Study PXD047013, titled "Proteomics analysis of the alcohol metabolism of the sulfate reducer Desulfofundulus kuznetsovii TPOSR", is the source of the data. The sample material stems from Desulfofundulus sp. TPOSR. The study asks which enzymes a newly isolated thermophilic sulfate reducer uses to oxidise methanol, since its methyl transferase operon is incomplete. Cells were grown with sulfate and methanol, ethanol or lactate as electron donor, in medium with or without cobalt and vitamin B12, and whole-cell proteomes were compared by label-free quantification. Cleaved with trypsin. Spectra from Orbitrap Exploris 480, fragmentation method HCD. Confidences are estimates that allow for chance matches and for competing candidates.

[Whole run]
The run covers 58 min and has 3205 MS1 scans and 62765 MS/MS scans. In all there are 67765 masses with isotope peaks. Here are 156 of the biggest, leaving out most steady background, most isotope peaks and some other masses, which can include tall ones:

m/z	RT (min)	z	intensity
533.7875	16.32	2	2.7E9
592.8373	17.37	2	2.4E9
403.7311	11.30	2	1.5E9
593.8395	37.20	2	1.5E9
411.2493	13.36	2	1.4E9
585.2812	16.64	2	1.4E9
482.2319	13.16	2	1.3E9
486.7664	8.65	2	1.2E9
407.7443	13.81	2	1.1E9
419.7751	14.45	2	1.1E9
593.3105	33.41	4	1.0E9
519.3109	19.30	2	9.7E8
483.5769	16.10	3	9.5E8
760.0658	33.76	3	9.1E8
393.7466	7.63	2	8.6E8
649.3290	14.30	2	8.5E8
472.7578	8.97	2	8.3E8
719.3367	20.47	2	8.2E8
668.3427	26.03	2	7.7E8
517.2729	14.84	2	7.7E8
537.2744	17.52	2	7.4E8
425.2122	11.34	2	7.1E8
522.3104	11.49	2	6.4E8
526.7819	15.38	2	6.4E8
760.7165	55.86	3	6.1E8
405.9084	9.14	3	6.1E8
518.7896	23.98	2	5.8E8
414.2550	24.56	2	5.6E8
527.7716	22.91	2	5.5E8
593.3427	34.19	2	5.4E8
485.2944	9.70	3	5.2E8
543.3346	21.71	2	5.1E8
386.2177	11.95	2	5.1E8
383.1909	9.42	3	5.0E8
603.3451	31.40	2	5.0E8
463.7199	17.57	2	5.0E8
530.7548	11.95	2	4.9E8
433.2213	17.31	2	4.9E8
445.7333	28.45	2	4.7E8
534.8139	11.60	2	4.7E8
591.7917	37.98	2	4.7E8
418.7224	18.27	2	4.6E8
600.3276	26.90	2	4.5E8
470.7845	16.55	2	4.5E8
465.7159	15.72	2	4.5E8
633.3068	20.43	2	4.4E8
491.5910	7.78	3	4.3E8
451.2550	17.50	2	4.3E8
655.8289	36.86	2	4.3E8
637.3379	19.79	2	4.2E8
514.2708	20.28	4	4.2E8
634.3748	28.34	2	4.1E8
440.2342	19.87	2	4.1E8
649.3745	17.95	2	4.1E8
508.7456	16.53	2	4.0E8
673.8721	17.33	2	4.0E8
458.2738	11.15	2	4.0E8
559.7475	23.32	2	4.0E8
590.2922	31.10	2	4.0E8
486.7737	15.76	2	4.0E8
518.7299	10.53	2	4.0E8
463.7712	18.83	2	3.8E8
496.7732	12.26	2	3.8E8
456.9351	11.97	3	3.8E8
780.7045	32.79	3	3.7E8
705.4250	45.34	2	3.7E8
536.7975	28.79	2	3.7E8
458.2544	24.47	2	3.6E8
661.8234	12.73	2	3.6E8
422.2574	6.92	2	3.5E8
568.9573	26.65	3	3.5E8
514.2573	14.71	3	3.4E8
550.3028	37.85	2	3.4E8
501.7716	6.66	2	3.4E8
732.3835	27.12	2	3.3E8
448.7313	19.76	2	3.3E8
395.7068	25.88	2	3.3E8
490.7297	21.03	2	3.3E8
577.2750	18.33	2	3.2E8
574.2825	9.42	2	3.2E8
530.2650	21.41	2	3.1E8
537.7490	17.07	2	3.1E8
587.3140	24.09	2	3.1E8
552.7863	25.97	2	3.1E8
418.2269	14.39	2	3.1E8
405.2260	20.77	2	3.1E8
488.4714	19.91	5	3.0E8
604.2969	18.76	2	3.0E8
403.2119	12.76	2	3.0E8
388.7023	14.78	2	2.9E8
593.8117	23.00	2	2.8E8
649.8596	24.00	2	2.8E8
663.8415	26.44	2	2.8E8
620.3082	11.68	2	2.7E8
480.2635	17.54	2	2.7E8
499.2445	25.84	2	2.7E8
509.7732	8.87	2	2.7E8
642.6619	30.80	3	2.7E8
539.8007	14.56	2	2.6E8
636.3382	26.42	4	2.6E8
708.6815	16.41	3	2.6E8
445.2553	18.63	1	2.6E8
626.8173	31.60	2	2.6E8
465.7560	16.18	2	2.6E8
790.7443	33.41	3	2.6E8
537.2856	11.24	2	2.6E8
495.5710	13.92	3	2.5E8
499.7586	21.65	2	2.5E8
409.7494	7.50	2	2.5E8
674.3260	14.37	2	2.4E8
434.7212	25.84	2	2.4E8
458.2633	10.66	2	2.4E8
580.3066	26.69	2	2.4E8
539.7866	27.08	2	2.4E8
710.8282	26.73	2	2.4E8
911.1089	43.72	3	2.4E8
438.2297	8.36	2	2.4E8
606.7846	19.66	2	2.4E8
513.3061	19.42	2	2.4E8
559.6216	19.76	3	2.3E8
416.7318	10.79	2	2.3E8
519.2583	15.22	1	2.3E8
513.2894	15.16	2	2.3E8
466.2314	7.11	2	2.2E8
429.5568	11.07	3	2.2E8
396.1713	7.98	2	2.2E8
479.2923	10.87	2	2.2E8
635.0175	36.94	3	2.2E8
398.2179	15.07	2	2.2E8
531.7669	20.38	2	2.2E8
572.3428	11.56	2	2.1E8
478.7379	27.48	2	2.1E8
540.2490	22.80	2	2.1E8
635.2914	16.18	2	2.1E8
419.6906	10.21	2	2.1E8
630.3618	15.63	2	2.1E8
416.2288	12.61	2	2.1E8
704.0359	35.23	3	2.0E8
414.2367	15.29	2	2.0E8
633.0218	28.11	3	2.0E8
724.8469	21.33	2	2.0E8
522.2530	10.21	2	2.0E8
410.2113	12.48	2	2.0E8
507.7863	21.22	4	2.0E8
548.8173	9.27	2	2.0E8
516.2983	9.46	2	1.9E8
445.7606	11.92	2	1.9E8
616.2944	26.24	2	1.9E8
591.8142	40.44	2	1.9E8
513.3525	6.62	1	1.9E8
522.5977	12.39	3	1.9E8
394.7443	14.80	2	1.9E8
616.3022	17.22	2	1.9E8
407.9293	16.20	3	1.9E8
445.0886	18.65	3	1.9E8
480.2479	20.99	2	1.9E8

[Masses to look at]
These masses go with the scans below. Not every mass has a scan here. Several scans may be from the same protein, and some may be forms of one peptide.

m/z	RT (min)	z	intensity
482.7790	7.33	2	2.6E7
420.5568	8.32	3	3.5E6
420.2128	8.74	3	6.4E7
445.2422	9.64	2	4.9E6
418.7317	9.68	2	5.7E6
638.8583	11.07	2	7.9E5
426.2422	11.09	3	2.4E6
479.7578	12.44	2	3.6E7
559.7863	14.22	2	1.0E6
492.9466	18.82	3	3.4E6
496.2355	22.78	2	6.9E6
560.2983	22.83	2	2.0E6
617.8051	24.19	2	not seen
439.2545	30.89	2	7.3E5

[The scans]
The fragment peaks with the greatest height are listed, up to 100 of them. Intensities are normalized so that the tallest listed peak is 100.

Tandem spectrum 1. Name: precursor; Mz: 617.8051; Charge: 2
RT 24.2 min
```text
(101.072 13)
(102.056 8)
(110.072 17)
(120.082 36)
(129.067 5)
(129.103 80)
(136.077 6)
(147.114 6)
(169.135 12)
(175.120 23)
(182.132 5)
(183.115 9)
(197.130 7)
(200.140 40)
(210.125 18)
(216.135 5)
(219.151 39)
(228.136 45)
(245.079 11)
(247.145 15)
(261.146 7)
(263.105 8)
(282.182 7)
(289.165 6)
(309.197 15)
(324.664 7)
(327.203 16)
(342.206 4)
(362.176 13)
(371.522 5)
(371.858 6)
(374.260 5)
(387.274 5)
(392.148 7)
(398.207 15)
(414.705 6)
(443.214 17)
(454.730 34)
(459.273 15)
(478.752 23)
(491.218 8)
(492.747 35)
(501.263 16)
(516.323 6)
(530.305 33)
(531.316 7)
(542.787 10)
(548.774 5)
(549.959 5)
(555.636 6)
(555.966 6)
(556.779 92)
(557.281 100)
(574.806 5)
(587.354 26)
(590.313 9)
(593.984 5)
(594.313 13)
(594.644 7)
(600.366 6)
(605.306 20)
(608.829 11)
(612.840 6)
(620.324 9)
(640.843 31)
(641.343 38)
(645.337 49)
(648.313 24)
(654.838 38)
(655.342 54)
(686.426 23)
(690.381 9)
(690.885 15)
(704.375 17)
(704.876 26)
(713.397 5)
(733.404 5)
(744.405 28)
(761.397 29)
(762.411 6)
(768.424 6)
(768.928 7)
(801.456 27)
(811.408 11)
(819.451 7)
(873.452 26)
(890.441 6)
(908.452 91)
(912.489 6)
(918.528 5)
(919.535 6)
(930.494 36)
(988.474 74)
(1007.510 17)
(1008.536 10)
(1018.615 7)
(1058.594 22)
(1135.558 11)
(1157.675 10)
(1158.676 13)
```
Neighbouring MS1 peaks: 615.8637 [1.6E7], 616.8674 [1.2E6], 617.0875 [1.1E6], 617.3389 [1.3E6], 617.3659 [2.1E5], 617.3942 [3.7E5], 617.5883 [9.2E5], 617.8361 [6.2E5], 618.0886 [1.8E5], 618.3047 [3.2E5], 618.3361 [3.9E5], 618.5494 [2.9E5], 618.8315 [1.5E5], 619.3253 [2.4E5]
Peaks accounted for:
* 175.12 = y1 +R
* 289.17 = y3 +GG
* 459.27 = y5 +GI
* 530.31 = y6 +A
* 645.34 = y7 +D
* 744.41 = y8 +V
* 873.45 = y9 +E
* 988.47 = y10 +D
* 1135.56 = y11 +F
* 247.15 = b2 +VF
* 362.18 = b3 +D
* 491.22 = b4 +E
* 219.15 = a2
* 228.14 = int(GIG)
* 392.15 = int(FDE)
* 102.06 = immonium E
* 120.08 = immonium F
Rank 1: VFDEVDAGIGGR (90%)

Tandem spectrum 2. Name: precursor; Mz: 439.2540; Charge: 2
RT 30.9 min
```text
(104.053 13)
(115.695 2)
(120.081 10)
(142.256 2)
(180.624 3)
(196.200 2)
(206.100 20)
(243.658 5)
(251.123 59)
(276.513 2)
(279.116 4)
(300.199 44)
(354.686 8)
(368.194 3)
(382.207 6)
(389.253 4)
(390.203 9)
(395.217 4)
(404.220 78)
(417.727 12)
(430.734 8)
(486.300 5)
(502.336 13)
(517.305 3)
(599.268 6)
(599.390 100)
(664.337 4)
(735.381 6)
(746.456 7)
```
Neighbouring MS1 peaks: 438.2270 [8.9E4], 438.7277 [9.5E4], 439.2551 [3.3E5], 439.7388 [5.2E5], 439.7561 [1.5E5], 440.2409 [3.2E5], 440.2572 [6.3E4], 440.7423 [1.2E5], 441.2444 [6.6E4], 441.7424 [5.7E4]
Peaks accounted for:
* 389.25 = y3 +RTL
* 502.34 = y4 +L
* 599.39 = y5 +P
* 300.20 = y5 2+
* 746.46 = y6 +F
* 279.12 = b2 +MF
* 251.12 = a2
* 430.73 = precursor-NH3 2+
* 104.05 = immonium M
* 120.08 = immonium F
Rank 1: MFPLRTL (95%)

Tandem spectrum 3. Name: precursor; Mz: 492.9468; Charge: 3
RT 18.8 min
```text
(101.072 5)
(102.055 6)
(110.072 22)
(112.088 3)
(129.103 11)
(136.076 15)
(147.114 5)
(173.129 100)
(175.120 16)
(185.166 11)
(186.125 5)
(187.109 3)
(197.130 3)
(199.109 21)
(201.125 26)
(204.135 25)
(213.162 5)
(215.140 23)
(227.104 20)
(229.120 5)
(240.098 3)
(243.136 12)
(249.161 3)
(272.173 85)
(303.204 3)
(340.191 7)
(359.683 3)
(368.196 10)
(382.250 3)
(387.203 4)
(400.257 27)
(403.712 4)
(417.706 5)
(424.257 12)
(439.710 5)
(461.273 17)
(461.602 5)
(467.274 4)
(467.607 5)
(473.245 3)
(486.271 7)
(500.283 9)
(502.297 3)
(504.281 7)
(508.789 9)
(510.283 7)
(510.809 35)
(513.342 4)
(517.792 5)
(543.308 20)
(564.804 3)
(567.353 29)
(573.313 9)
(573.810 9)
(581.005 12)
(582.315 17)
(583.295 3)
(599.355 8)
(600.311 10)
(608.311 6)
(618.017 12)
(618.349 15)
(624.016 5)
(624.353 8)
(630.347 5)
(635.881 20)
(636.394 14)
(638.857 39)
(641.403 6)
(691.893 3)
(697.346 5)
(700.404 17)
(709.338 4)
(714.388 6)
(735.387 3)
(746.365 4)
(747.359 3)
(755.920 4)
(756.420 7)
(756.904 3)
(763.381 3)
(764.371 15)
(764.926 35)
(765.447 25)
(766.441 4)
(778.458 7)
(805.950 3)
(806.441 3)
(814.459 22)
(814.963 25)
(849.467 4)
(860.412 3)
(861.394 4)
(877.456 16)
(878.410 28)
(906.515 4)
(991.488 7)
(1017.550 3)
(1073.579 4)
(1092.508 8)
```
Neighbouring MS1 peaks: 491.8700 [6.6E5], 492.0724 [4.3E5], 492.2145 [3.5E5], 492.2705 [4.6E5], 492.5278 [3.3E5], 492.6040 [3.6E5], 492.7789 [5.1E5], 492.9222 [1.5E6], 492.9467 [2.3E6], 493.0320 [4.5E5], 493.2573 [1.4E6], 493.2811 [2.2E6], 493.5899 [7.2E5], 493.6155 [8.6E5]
Peaks accounted for:
* 147.11 = y1 +K
* 204.14 = y2 +G
* 303.20 = y3 +V
* 400.26 = y4 +P
* 513.34 = y5 +L
* 641.40 = y6 +Q
* 778.46 = y7 +H
* 906.52 = y8 +Q
* 517.79 = y9 2+ +Q
* 582.32 = y10 2+ +E
* 638.86 = y11 2+ +L
* 201.13 = b2 +SL
* 129.10 = y1-H2O
* 186.13 = y2-H2O
* 187.11 = y2-NH3
* 382.25 = y4-H2O
* 1017.55 = y9-NH3
* 573.31 = y10-H2O 2+
* 630.35 = y11-NH3 2+
* 173.13 = a2
* 101.07 = immonium Q
* 102.06 = immonium E
* 110.07 = immonium H
* 573.81 = y10-H2O 2+ 13C
Rank 1: SLLEQQHQLPVGK (99%)

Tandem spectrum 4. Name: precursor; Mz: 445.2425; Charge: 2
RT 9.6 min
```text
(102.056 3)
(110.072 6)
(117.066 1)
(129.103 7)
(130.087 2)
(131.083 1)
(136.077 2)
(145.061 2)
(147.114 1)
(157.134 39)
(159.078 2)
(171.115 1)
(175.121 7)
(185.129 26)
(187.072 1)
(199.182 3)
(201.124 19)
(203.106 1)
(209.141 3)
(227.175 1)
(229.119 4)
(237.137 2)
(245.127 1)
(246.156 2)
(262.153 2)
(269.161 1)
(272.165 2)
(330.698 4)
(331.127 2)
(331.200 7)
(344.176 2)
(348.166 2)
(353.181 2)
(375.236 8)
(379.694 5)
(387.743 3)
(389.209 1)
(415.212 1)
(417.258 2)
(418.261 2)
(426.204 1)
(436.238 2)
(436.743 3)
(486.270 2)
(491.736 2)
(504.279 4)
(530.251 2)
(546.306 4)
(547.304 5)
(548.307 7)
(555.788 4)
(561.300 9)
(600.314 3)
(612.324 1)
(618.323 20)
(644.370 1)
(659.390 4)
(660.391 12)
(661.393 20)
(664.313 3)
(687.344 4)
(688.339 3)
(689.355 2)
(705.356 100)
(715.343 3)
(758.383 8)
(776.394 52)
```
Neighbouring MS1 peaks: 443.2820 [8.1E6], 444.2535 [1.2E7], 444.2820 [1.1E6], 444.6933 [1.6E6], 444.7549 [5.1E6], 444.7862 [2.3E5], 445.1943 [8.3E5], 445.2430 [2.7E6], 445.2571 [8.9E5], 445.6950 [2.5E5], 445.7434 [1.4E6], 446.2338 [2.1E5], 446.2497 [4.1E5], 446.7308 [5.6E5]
Peaks accounted for:
* 175.12 = y1 +R
* 262.15 = y2 +S
* 375.24 = y3 +L
* 504.28 = y4 +E
* 561.30 = y5 +G
* 618.32 = y6 +G
* 705.36 = y7 +S
* 353.18 = y7 2+
* 776.39 = y8 +A
* 185.13 = b2 +IA
* 272.17 = b3 +S
* 245.13 = y2-NH3
* 486.27 = y4-H2O
* 600.31 = y6-H2O
* 687.34 = y7-H2O
* 688.34 = y7-NH3
* 344.18 = y7-H2O 2+
* 758.38 = y8-H2O
* 379.69 = y8-H2O 2+
* 157.13 = a2
* 436.24 = precursor-H2O 2+
* 117.07 = int(SG-CO)
* 131.08 = int(AS-CO)
* 145.06 = int(SG)
* 159.08 = int(AS)
* 187.07 = int(GE)
* 201.12 = int(LS)
* 331.13 = int(SGGE)
* 102.06 = immonium E
Rank 1: IASGGELSR (99%)

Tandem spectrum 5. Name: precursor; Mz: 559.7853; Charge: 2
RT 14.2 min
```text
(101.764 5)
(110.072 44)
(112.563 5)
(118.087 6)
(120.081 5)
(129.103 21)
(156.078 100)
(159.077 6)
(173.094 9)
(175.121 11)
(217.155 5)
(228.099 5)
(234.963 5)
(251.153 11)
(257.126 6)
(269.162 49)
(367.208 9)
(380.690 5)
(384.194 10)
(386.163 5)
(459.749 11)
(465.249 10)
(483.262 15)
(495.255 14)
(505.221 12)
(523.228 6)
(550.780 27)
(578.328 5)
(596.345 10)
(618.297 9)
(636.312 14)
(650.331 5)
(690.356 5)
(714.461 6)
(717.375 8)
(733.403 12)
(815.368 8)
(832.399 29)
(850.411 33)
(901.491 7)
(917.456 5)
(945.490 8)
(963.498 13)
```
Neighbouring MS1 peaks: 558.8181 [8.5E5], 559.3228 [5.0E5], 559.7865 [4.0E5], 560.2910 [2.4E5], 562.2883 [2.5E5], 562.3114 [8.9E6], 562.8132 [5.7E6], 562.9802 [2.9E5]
Peaks accounted for:
* 156.08 = y1 +H
* 269.16 = y2 +I
* 384.19 = y3 +D
* 483.26 = y4 +V
* 596.35 = y5 +L
* 733.40 = y6 +H
* 367.21 = y6 2+
* 459.75 = y8 2+ +GQ
* 495.26 = y9 2+ +A
* 386.16 = b4
* 523.23 = b5 +H
* 636.31 = b6 +L
* 850.41 = b8 +VD
* 963.50 = b9 +I
* 251.15 = y2-H2O
* 465.25 = y4-H2O
* 578.33 = y5-H2O
* 505.22 = b5-H2O
* 618.30 = b6-H2O
* 717.38 = b7-H2O
* 832.40 = b8-H2O
* 945.49 = b9-H2O
* 173.09 = a2
* 550.78 = precursor-H2O 2+
* 257.13 = int(AGQ)
* 110.07 = immonium H
Rank 1: EAGQHLVDIH (99%)

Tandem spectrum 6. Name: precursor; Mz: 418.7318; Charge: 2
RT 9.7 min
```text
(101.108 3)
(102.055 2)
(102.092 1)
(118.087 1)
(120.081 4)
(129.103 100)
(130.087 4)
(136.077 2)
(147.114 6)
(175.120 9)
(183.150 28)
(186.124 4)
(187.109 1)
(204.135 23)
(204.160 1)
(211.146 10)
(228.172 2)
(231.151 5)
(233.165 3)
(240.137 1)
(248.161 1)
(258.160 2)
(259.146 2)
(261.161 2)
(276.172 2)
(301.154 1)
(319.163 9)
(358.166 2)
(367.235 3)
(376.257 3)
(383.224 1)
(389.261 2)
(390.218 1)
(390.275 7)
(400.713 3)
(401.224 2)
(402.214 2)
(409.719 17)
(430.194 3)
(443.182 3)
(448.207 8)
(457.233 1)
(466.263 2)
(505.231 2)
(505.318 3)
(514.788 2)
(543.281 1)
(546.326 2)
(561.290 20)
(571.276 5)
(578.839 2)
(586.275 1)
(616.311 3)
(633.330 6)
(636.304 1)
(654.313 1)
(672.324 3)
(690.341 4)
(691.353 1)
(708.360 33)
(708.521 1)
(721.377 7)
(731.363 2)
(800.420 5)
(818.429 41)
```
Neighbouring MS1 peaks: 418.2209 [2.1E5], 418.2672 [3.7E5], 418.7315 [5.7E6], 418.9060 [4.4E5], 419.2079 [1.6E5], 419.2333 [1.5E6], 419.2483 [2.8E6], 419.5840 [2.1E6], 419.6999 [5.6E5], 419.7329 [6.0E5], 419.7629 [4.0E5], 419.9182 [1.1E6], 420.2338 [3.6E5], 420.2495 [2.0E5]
Peaks accounted for:
* 147.11 = y1 +K
* 204.14 = y2 +G
* 319.16 = y3 +D
* 448.21 = y4 +E
* 561.29 = y5 +L
* 708.36 = y6 +F
* 276.17 = b2 +KF
* 389.26 = b3 +L
* 633.33 = b5 +ED
* 129.10 = y1-H2O
* 130.09 = y1-NH3
* 186.12 = y2-H2O
* 187.11 = y2-NH3
* 301.15 = y3-H2O
* 430.19 = y4-H2O
* 543.28 = y5-H2O
* 258.16 = b2-H2O
* 259.15 = b2-NH3
* 101.11 = a1
* 358.17 = int(LED)
* 505.23 = int(FLED)
* 102.06 = immonium E
* 120.08 = immonium F
Rank 1: KFLEDGK (99%)

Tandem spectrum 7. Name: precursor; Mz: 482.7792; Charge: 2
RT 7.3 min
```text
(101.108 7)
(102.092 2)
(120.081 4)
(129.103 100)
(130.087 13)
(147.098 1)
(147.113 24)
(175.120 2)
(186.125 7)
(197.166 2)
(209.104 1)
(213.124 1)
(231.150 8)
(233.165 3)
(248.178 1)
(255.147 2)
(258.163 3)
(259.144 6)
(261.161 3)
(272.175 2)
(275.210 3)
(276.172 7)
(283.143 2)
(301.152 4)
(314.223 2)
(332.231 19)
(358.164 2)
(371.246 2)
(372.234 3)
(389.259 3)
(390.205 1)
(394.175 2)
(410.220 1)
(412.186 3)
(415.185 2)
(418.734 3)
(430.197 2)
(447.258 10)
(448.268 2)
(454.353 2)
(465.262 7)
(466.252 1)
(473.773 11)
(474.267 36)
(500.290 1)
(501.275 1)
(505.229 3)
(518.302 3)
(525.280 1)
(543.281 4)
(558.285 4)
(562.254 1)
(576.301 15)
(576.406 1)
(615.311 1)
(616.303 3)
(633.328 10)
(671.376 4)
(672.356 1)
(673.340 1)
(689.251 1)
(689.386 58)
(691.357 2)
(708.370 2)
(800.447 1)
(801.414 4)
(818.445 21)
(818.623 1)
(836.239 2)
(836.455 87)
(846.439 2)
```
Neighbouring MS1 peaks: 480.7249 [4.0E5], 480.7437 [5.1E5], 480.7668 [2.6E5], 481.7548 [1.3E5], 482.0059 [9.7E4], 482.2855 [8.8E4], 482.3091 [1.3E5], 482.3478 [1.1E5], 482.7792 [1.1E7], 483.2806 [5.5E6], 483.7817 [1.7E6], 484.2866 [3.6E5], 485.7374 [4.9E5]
Against scan 6, this peptide measures about 128.09 Da heavier. Recurring here: scan 6's b2, b3, b5 and y1. Shifted by that mass: that scan's y2 to 332.23 (y3 here), y3 to 447.26 (y4 here), y4 to 576.30 (y5 here), y5 to 689.39 (y6 here), y6 to 836.46 (y7 here).
Peaks accounted for:
* 147.11 = y1 +K
* 275.21 = y2 +K
* 332.23 = y3 +G
* 447.26 = y4 +D
* 576.30 = y5 +E
* 689.39 = y6 +L
* 836.46 = y7 +F
* 418.73 = y7 2+
* 276.17 = b2 +KF
* 389.26 = b3 +L
* 518.30 = b4 +E
* 633.33 = b5 +D
* 818.45 = b7 +GK
* 129.10 = y1-H2O
* 130.09 = y1-NH3
* 314.22 = y3-H2O
* 671.38 = y6-H2O
* 672.36 = y6-NH3
* 410.22 = y7-NH3 2+
* 258.16 = b2-H2O
* 259.14 = b2-NH3
* 371.25 = b3-H2O
* 372.23 = b3-NH3
* 500.29 = b4-H2O
* 501.28 = b4-NH3
* 615.31 = b5-H2O
* 616.30 = b5-NH3
* 801.41 = b7-NH3
* 101.11 = a1
* 248.18 = a2
* 473.77 = precursor-H2O 2+
* 474.27 = precursor-NH3 2+
* 186.13 = int(GK)
* 233.17 = int(FL-CO)
* 261.16 = int(FL)
* 301.15 = int(DGK)
* 358.16 = int(LED)
* 390.21 = int(FLE)
* 415.19 = int(LEDG)
* 430.20 = int(EDGK)
* 505.23 = int(FLED)
* 120.08 = immonium F
Rank 1: KFLEDGKK (99%)

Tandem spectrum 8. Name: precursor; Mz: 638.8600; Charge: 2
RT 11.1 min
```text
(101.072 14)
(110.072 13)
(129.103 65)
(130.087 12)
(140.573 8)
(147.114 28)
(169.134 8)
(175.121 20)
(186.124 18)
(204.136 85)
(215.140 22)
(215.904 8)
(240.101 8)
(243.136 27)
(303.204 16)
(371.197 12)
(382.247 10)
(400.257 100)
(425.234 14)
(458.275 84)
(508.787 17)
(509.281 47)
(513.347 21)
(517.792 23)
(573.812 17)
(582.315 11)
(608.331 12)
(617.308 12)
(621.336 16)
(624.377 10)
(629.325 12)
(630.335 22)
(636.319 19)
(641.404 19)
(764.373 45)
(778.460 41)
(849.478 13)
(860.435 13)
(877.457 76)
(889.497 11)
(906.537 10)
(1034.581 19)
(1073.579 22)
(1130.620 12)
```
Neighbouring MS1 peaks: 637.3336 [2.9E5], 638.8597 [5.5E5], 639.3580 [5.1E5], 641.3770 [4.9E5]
Relative to scan 3, this peptide measures about 200.11 Da lighter. Shared peaks include scan 3's y2, y3, y4, y5, y6, y7, y9 2+ and y10 2+.
Peaks accounted for:
* 147.11 = y1 +K
* 204.14 = y2 +G
* 303.20 = y3 +V
* 400.26 = y4 +P
* 513.35 = y5 +L
* 641.40 = y6 +Q
* 778.46 = y7 +H
* 1034.58 = y9 +QQ
* 517.79 = y9 2+
* 582.32 = y10 2+ +E
* 243.14 = b2 +LE
* 371.20 = b3 +Q
* 636.32 = b5 +QH
* 764.37 = b6 +Q
* 877.46 = b7 +L
* 1073.58 = b9 +PV
* 129.10 = y1-H2O
* 130.09 = y1-NH3
* 186.12 = y2-H2O
* 382.25 = y4-H2O
* 624.38 = y6-NH3
* 889.50 = y8-NH3
* 509.28 = y9-NH3 2+
* 860.44 = b7-NH3
* 215.14 = a2
* 101.07 = immonium Q
* 110.07 = immonium H
Rank 1: LEQQHQLPVGK (99%)

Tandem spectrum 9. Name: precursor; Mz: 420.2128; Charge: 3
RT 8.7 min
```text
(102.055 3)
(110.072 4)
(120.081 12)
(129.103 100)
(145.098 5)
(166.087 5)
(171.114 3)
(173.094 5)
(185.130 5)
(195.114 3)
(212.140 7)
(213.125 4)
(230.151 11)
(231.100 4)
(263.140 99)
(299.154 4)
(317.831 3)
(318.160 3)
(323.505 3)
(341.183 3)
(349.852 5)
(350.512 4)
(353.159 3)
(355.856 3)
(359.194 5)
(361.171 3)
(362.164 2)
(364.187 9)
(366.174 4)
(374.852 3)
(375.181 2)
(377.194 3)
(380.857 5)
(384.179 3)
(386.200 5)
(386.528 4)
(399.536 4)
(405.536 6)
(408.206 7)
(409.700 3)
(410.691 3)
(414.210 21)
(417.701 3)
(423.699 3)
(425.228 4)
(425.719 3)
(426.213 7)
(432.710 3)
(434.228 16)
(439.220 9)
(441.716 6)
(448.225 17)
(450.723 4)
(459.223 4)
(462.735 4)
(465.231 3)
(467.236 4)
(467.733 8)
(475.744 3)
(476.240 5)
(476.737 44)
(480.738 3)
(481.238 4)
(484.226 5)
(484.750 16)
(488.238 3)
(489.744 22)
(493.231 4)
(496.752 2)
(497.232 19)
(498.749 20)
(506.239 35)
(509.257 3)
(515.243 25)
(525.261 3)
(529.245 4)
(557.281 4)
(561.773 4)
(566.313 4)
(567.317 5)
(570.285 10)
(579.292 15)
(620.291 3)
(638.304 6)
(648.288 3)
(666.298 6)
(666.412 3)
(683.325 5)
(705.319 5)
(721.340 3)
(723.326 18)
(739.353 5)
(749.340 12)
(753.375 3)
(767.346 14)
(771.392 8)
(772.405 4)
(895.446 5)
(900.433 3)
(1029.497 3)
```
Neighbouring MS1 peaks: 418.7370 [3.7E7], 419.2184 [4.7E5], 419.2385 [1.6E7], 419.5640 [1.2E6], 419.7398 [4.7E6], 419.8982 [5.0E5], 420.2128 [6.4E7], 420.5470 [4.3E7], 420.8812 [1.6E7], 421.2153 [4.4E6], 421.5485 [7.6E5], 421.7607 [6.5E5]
Peaks accounted for: no assignments
Rank 1: no confident match

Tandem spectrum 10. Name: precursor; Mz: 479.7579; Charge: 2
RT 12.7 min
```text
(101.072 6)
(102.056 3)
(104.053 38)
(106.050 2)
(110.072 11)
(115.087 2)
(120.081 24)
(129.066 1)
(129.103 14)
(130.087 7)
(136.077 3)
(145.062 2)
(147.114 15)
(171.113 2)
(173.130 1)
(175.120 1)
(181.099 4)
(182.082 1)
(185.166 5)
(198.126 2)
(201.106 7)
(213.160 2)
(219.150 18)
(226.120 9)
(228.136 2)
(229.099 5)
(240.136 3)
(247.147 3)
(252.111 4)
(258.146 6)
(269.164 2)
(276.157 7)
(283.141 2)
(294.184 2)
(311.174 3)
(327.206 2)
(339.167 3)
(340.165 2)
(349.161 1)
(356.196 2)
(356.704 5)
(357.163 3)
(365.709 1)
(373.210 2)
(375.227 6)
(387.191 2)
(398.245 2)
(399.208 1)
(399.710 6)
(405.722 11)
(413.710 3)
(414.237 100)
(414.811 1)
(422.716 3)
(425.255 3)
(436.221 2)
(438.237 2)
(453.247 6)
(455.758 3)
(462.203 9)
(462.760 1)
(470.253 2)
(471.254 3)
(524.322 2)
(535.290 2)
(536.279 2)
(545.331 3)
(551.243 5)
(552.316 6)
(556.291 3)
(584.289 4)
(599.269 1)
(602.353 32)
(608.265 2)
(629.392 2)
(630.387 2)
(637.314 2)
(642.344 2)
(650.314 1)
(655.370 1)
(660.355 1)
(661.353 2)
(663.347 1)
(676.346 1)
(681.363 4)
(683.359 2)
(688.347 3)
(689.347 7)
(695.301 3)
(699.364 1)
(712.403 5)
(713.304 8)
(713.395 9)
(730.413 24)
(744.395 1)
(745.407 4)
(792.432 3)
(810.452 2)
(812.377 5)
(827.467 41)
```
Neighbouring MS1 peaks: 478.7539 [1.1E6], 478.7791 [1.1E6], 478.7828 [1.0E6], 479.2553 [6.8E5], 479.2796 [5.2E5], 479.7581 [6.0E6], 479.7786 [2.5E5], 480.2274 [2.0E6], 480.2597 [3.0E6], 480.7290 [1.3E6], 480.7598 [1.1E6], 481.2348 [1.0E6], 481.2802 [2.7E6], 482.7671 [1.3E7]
Peaks accounted for:
* 147.11 = y1 +K
* 276.16 = y2 +E
* 375.23 = y3 +V
* 545.33 = y5 +GI
* 602.35 = y6 +G
* 730.41 = y7 +Q
* 365.71 = y7 2+
* 827.47 = y8 +P
* 414.24 = y8 2+
* 229.10 = b2 +MP
* 357.16 = b3 +Q
* 584.29 = b6 +GGI
* 683.36 = b7 +V
* 129.10 = y1-H2O
* 130.09 = y1-NH3
* 258.15 = y2-H2O
* 712.40 = y7-H2O
* 356.70 = y7-H2O 2+
* 405.72 = y8-NH3 2+
* 201.11 = a2
* 556.29 = a6
* 171.11 = int(GI)
* 185.17 = int(IV-CO)
* 198.13 = int(PQ-CO)
* 213.16 = int(IV)
* 226.12 = int(PQ)
* 228.14 = int(GGI)
* 283.14 = int(PQG)
* 327.21 = int(GGIV)
* 340.17 = int(PQGG)
* 356.20 = int(QGGI)
* 453.25 = int(PQGGI)
* 552.32 = int(PQGGIV)
* 101.07 = immonium Q
* 102.06 = immonium E
* 104.05 = immonium M
Rank 1: MPQGGIVEK (99%)

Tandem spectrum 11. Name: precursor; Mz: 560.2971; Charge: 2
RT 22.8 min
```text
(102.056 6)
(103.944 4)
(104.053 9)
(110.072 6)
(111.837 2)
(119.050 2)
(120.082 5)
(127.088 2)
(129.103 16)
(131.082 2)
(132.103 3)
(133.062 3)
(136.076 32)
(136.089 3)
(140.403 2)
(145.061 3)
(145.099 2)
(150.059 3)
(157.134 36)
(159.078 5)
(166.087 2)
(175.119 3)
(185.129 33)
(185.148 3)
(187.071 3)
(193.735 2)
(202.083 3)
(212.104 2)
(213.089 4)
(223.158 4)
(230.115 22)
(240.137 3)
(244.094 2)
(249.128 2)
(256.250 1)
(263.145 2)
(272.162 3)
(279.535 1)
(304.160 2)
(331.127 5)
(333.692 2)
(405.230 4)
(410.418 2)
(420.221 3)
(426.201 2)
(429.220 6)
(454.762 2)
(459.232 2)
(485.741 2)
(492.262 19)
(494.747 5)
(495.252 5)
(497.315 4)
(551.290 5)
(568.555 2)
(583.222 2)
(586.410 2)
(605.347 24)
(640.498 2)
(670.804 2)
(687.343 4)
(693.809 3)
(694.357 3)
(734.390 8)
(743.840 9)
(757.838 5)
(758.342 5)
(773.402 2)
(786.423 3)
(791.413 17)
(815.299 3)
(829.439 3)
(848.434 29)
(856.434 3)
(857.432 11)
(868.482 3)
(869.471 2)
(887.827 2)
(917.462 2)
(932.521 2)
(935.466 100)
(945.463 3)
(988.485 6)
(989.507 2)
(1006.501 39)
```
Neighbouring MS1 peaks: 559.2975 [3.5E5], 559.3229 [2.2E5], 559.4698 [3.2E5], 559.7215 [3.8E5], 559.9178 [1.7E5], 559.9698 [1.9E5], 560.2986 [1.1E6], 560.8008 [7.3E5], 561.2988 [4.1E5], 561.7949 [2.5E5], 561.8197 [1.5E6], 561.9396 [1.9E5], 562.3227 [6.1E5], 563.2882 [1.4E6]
Relative to scan 4, the neutral mass is about 230.11 Da heavier. The peaks in common include that scan's b2 and b3. Shifted by that mass: scan 4's y1 to 405.23 (y3 here), y2 to 492.26 (y4 here), y3 to 605.35 (y5 here), y4 to 734.39 (y6 here), y5 to 791.41 (y7 here).
Peaks accounted for:
* 150.06 = y1 +M
* 249.13 = y2 +V
* 405.23 = y3 +R
* 492.26 = y4 +S
* 605.35 = y5 +L
* 734.39 = y6 +E
* 791.41 = y7 +G
* 848.43 = y8 +G
* 935.47 = y9 +S
* 1006.50 = y10 +A
* 185.13 = b2 +IA
* 272.16 = b3 +S
* 773.40 = y7-H2O
* 917.46 = y9-H2O
* 459.23 = y9-H2O 2+
* 988.49 = y10-H2O
* 494.75 = y10-H2O 2+
* 157.13 = a2
* 551.29 = precursor-H2O 2+
* 131.08 = int(AS-CO)
* 145.06 = int(SG)
* 159.08 = int(AS)
* 187.07 = int(GE)
* 202.08 = int(SGG)
* 244.09 = int(GGE)
* 331.13 = int(SGGE)
* 102.06 = immonium E
* 104.05 = immonium M
* 495.25 = y10-H2O 2+ 13C
Rank 1: IASGGELSRVM (99%)

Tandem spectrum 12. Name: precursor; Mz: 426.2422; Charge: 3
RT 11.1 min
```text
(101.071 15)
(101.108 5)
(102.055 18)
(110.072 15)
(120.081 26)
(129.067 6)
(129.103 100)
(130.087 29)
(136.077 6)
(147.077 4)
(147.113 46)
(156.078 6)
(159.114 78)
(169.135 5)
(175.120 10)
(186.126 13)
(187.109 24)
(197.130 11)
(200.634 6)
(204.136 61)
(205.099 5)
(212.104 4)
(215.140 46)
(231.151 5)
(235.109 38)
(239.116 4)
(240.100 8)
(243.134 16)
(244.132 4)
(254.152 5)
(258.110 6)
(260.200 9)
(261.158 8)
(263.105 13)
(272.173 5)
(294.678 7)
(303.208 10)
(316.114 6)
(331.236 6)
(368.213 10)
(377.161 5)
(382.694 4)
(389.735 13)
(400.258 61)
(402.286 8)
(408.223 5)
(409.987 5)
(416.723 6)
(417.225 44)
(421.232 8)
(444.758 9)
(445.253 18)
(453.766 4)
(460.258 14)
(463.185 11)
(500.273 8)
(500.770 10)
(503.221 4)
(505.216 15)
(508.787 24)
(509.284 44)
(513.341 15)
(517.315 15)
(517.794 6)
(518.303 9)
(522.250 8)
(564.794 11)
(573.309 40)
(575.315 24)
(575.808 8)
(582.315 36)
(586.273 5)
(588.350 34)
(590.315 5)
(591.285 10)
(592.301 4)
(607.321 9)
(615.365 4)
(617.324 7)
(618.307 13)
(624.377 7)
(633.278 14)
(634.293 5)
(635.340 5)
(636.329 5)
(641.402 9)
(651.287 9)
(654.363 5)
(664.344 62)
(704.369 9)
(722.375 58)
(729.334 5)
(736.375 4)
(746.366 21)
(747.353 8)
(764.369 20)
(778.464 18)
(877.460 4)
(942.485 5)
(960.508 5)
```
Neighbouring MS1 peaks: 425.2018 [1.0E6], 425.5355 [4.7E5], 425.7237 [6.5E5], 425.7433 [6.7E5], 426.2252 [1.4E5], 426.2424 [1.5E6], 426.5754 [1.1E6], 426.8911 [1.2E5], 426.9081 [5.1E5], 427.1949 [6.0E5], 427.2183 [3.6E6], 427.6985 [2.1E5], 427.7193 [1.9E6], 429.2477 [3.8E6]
The same neutral mass as scan 8, at another charge and at about the same time. Recurring here: scan 8's y2, y3, y4, y5, y6, y7, y9 2+ and y10 2+.
Peaks accounted for:
* 147.11 = y1 +K
* 204.14 = y2 +G
* 303.21 = y3 +V
* 400.26 = y4 +P
* 200.63 = y4 2+
* 513.34 = y5 +L
* 641.40 = y6 +Q
* 778.46 = y7 +H
* 389.74 = y7 2+
* 453.77 = y8 2+ +Q
* 517.79 = y9 2+ +Q
* 582.32 = y10 2+ +E
* 243.13 = b2 +LE
* 764.37 = b6
* 382.69 = b6 2+
* 877.46 = b7 +L
* 129.10 = y1-H2O
* 130.09 = y1-NH3
* 186.13 = y2-H2O
* 187.11 = y2-NH3
* 624.38 = y6-NH3
* 445.25 = y8-NH3 2+
* 509.28 = y9-NH3 2+
* 573.31 = y10-H2O 2+
* 618.31 = b5-H2O
* 746.37 = b6-H2O
* 747.35 = b6-NH3
* 215.14 = a2
* 736.38 = a6
* 254.15 = int(PVG)
* 101.07 = immonium Q
* 101.11 = immonium K
* 102.06 = immonium E
* 110.07 = immonium H
Rank 1: LEQQHQLPVGK (99%)

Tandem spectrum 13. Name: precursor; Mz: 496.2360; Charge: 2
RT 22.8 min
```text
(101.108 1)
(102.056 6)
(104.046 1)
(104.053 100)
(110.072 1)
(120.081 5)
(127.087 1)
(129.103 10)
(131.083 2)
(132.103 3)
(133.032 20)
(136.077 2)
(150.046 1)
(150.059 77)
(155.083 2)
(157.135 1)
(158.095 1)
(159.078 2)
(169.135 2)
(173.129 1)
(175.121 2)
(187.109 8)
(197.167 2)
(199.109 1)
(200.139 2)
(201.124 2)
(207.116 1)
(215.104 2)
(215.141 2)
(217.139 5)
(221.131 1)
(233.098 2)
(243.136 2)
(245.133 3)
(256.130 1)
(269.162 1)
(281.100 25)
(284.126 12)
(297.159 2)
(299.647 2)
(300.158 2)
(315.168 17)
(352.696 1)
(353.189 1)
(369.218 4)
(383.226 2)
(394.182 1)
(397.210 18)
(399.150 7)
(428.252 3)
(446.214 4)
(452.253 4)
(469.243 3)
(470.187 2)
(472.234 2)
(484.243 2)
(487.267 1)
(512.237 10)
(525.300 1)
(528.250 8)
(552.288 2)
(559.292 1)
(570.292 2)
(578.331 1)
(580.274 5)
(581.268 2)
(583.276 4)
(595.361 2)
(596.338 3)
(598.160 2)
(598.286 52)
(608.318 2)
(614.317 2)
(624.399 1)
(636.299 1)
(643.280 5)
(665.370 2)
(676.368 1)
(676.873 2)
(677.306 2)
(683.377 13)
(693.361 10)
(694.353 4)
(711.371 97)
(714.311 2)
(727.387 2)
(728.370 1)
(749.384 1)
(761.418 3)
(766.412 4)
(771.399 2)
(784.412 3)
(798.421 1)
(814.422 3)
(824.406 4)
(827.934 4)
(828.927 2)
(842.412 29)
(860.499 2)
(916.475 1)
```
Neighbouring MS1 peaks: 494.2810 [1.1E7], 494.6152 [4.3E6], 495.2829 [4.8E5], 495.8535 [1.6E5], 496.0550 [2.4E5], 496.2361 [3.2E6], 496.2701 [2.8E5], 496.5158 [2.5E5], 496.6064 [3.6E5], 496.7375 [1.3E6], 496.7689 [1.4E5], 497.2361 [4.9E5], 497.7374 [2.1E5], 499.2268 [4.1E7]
Peaks accounted for:
* 150.06 = y1 +M
* 281.10 = y2 +M
* 394.18 = y3 +L
* 677.31 = y6 +PGE
* 200.14 = b2 +KA
* 315.17 = b3 +D
* 469.24 = b5 +PG
* 598.29 = b6 +E
* 299.65 = b6 2+
* 711.37 = b7 +L
* 842.41 = b8 +M
* 297.16 = b3-H2O
* 580.27 = b6-H2O
* 693.36 = b7-H2O
* 824.41 = b8-H2O
* 101.11 = a1
* 570.29 = a6
* 683.38 = a7
* 814.42 = a8
* 127.09 = int(PG-CO)
* 155.08 = int(PG)
* 215.14 = int(EL-CO)
* 217.14 = int(LM-CO)
* 243.14 = int(EL)
* 245.13 = int(LM)
* 284.13 = int(ADP)
* 300.16 = int(GEL)
* 397.21 = int(PGEL)
* 399.15 = int(DPGE)
* 528.25 = int(PGELM)
* 102.06 = immonium E
* 104.05 = immonium M
Rank 1: KADPGELMM (99%)

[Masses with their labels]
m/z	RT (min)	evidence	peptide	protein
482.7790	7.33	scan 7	KFLEDGKK	rplX
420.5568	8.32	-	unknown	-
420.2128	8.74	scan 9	unknown	-
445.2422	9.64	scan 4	IASGGELSR	DNA repair protein RecN (A0A1M6I6M8)
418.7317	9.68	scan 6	KFLEDGK	rplX
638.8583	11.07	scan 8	LEQQHQLPVGK	Citrate lyase subunit beta / citryl-CoA lyase (A0A1M6AGQ1)
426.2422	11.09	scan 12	LEQQHQLPVGK	Citrate lyase subunit beta / citryl-CoA lyase (A0A1M6AGQ1)
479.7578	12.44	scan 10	MPQGGIVEK	rplX
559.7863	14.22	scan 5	EAGQHLVDIH	DNA repair protein RecN (A0A1M6I6M8)
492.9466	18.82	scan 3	SLLEQQHQLPVGK	Citrate lyase subunit beta / citryl-CoA lyase (A0A1M6AGQ1)
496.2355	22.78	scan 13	KADPGELMM	Quinone-modifying oxidoreductase subunit QmoC (A0A1M6L5C9)
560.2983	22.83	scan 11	IASGGELSRVM	DNA repair protein RecN (A0A1M6I6M8)
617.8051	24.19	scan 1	VFDEVDAGIGGR	DNA repair protein RecN (A0A1M6I6M8)
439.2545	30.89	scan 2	MFPLRTL	Citrate lyase subunit beta / citryl-CoA lyase (A0A1M6AGQ1)

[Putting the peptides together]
- Scans 1, 4, 5 and 11: 4 peptides of DNA repair protein RecN (SAMN02745219_02221, A0A1M6I6M8, Desulfofundulus thermosubterraneus). These scans cover residues 121-130, 433-443 and 460-471 of its 563 residues.
- Scans 2, 3, 8 and 12: 3 peptides of Citrate lyase subunit beta / citryl-CoA lyase (SAMN02745219_00139, A0A1M6AGQ1, Desulfofundulus thermosubterraneus). These scans cover residues 1-7 and 107-119 of its 287 residues.
- Scans 6, 7 and 10: 3 peptides of Large ribosomal subunit protein uL24 (rplX, A0A1M6G8N8, Desulfofundulus thermosubterraneus). These scans cover residues 54-62 and 87-94 of its 106 residues.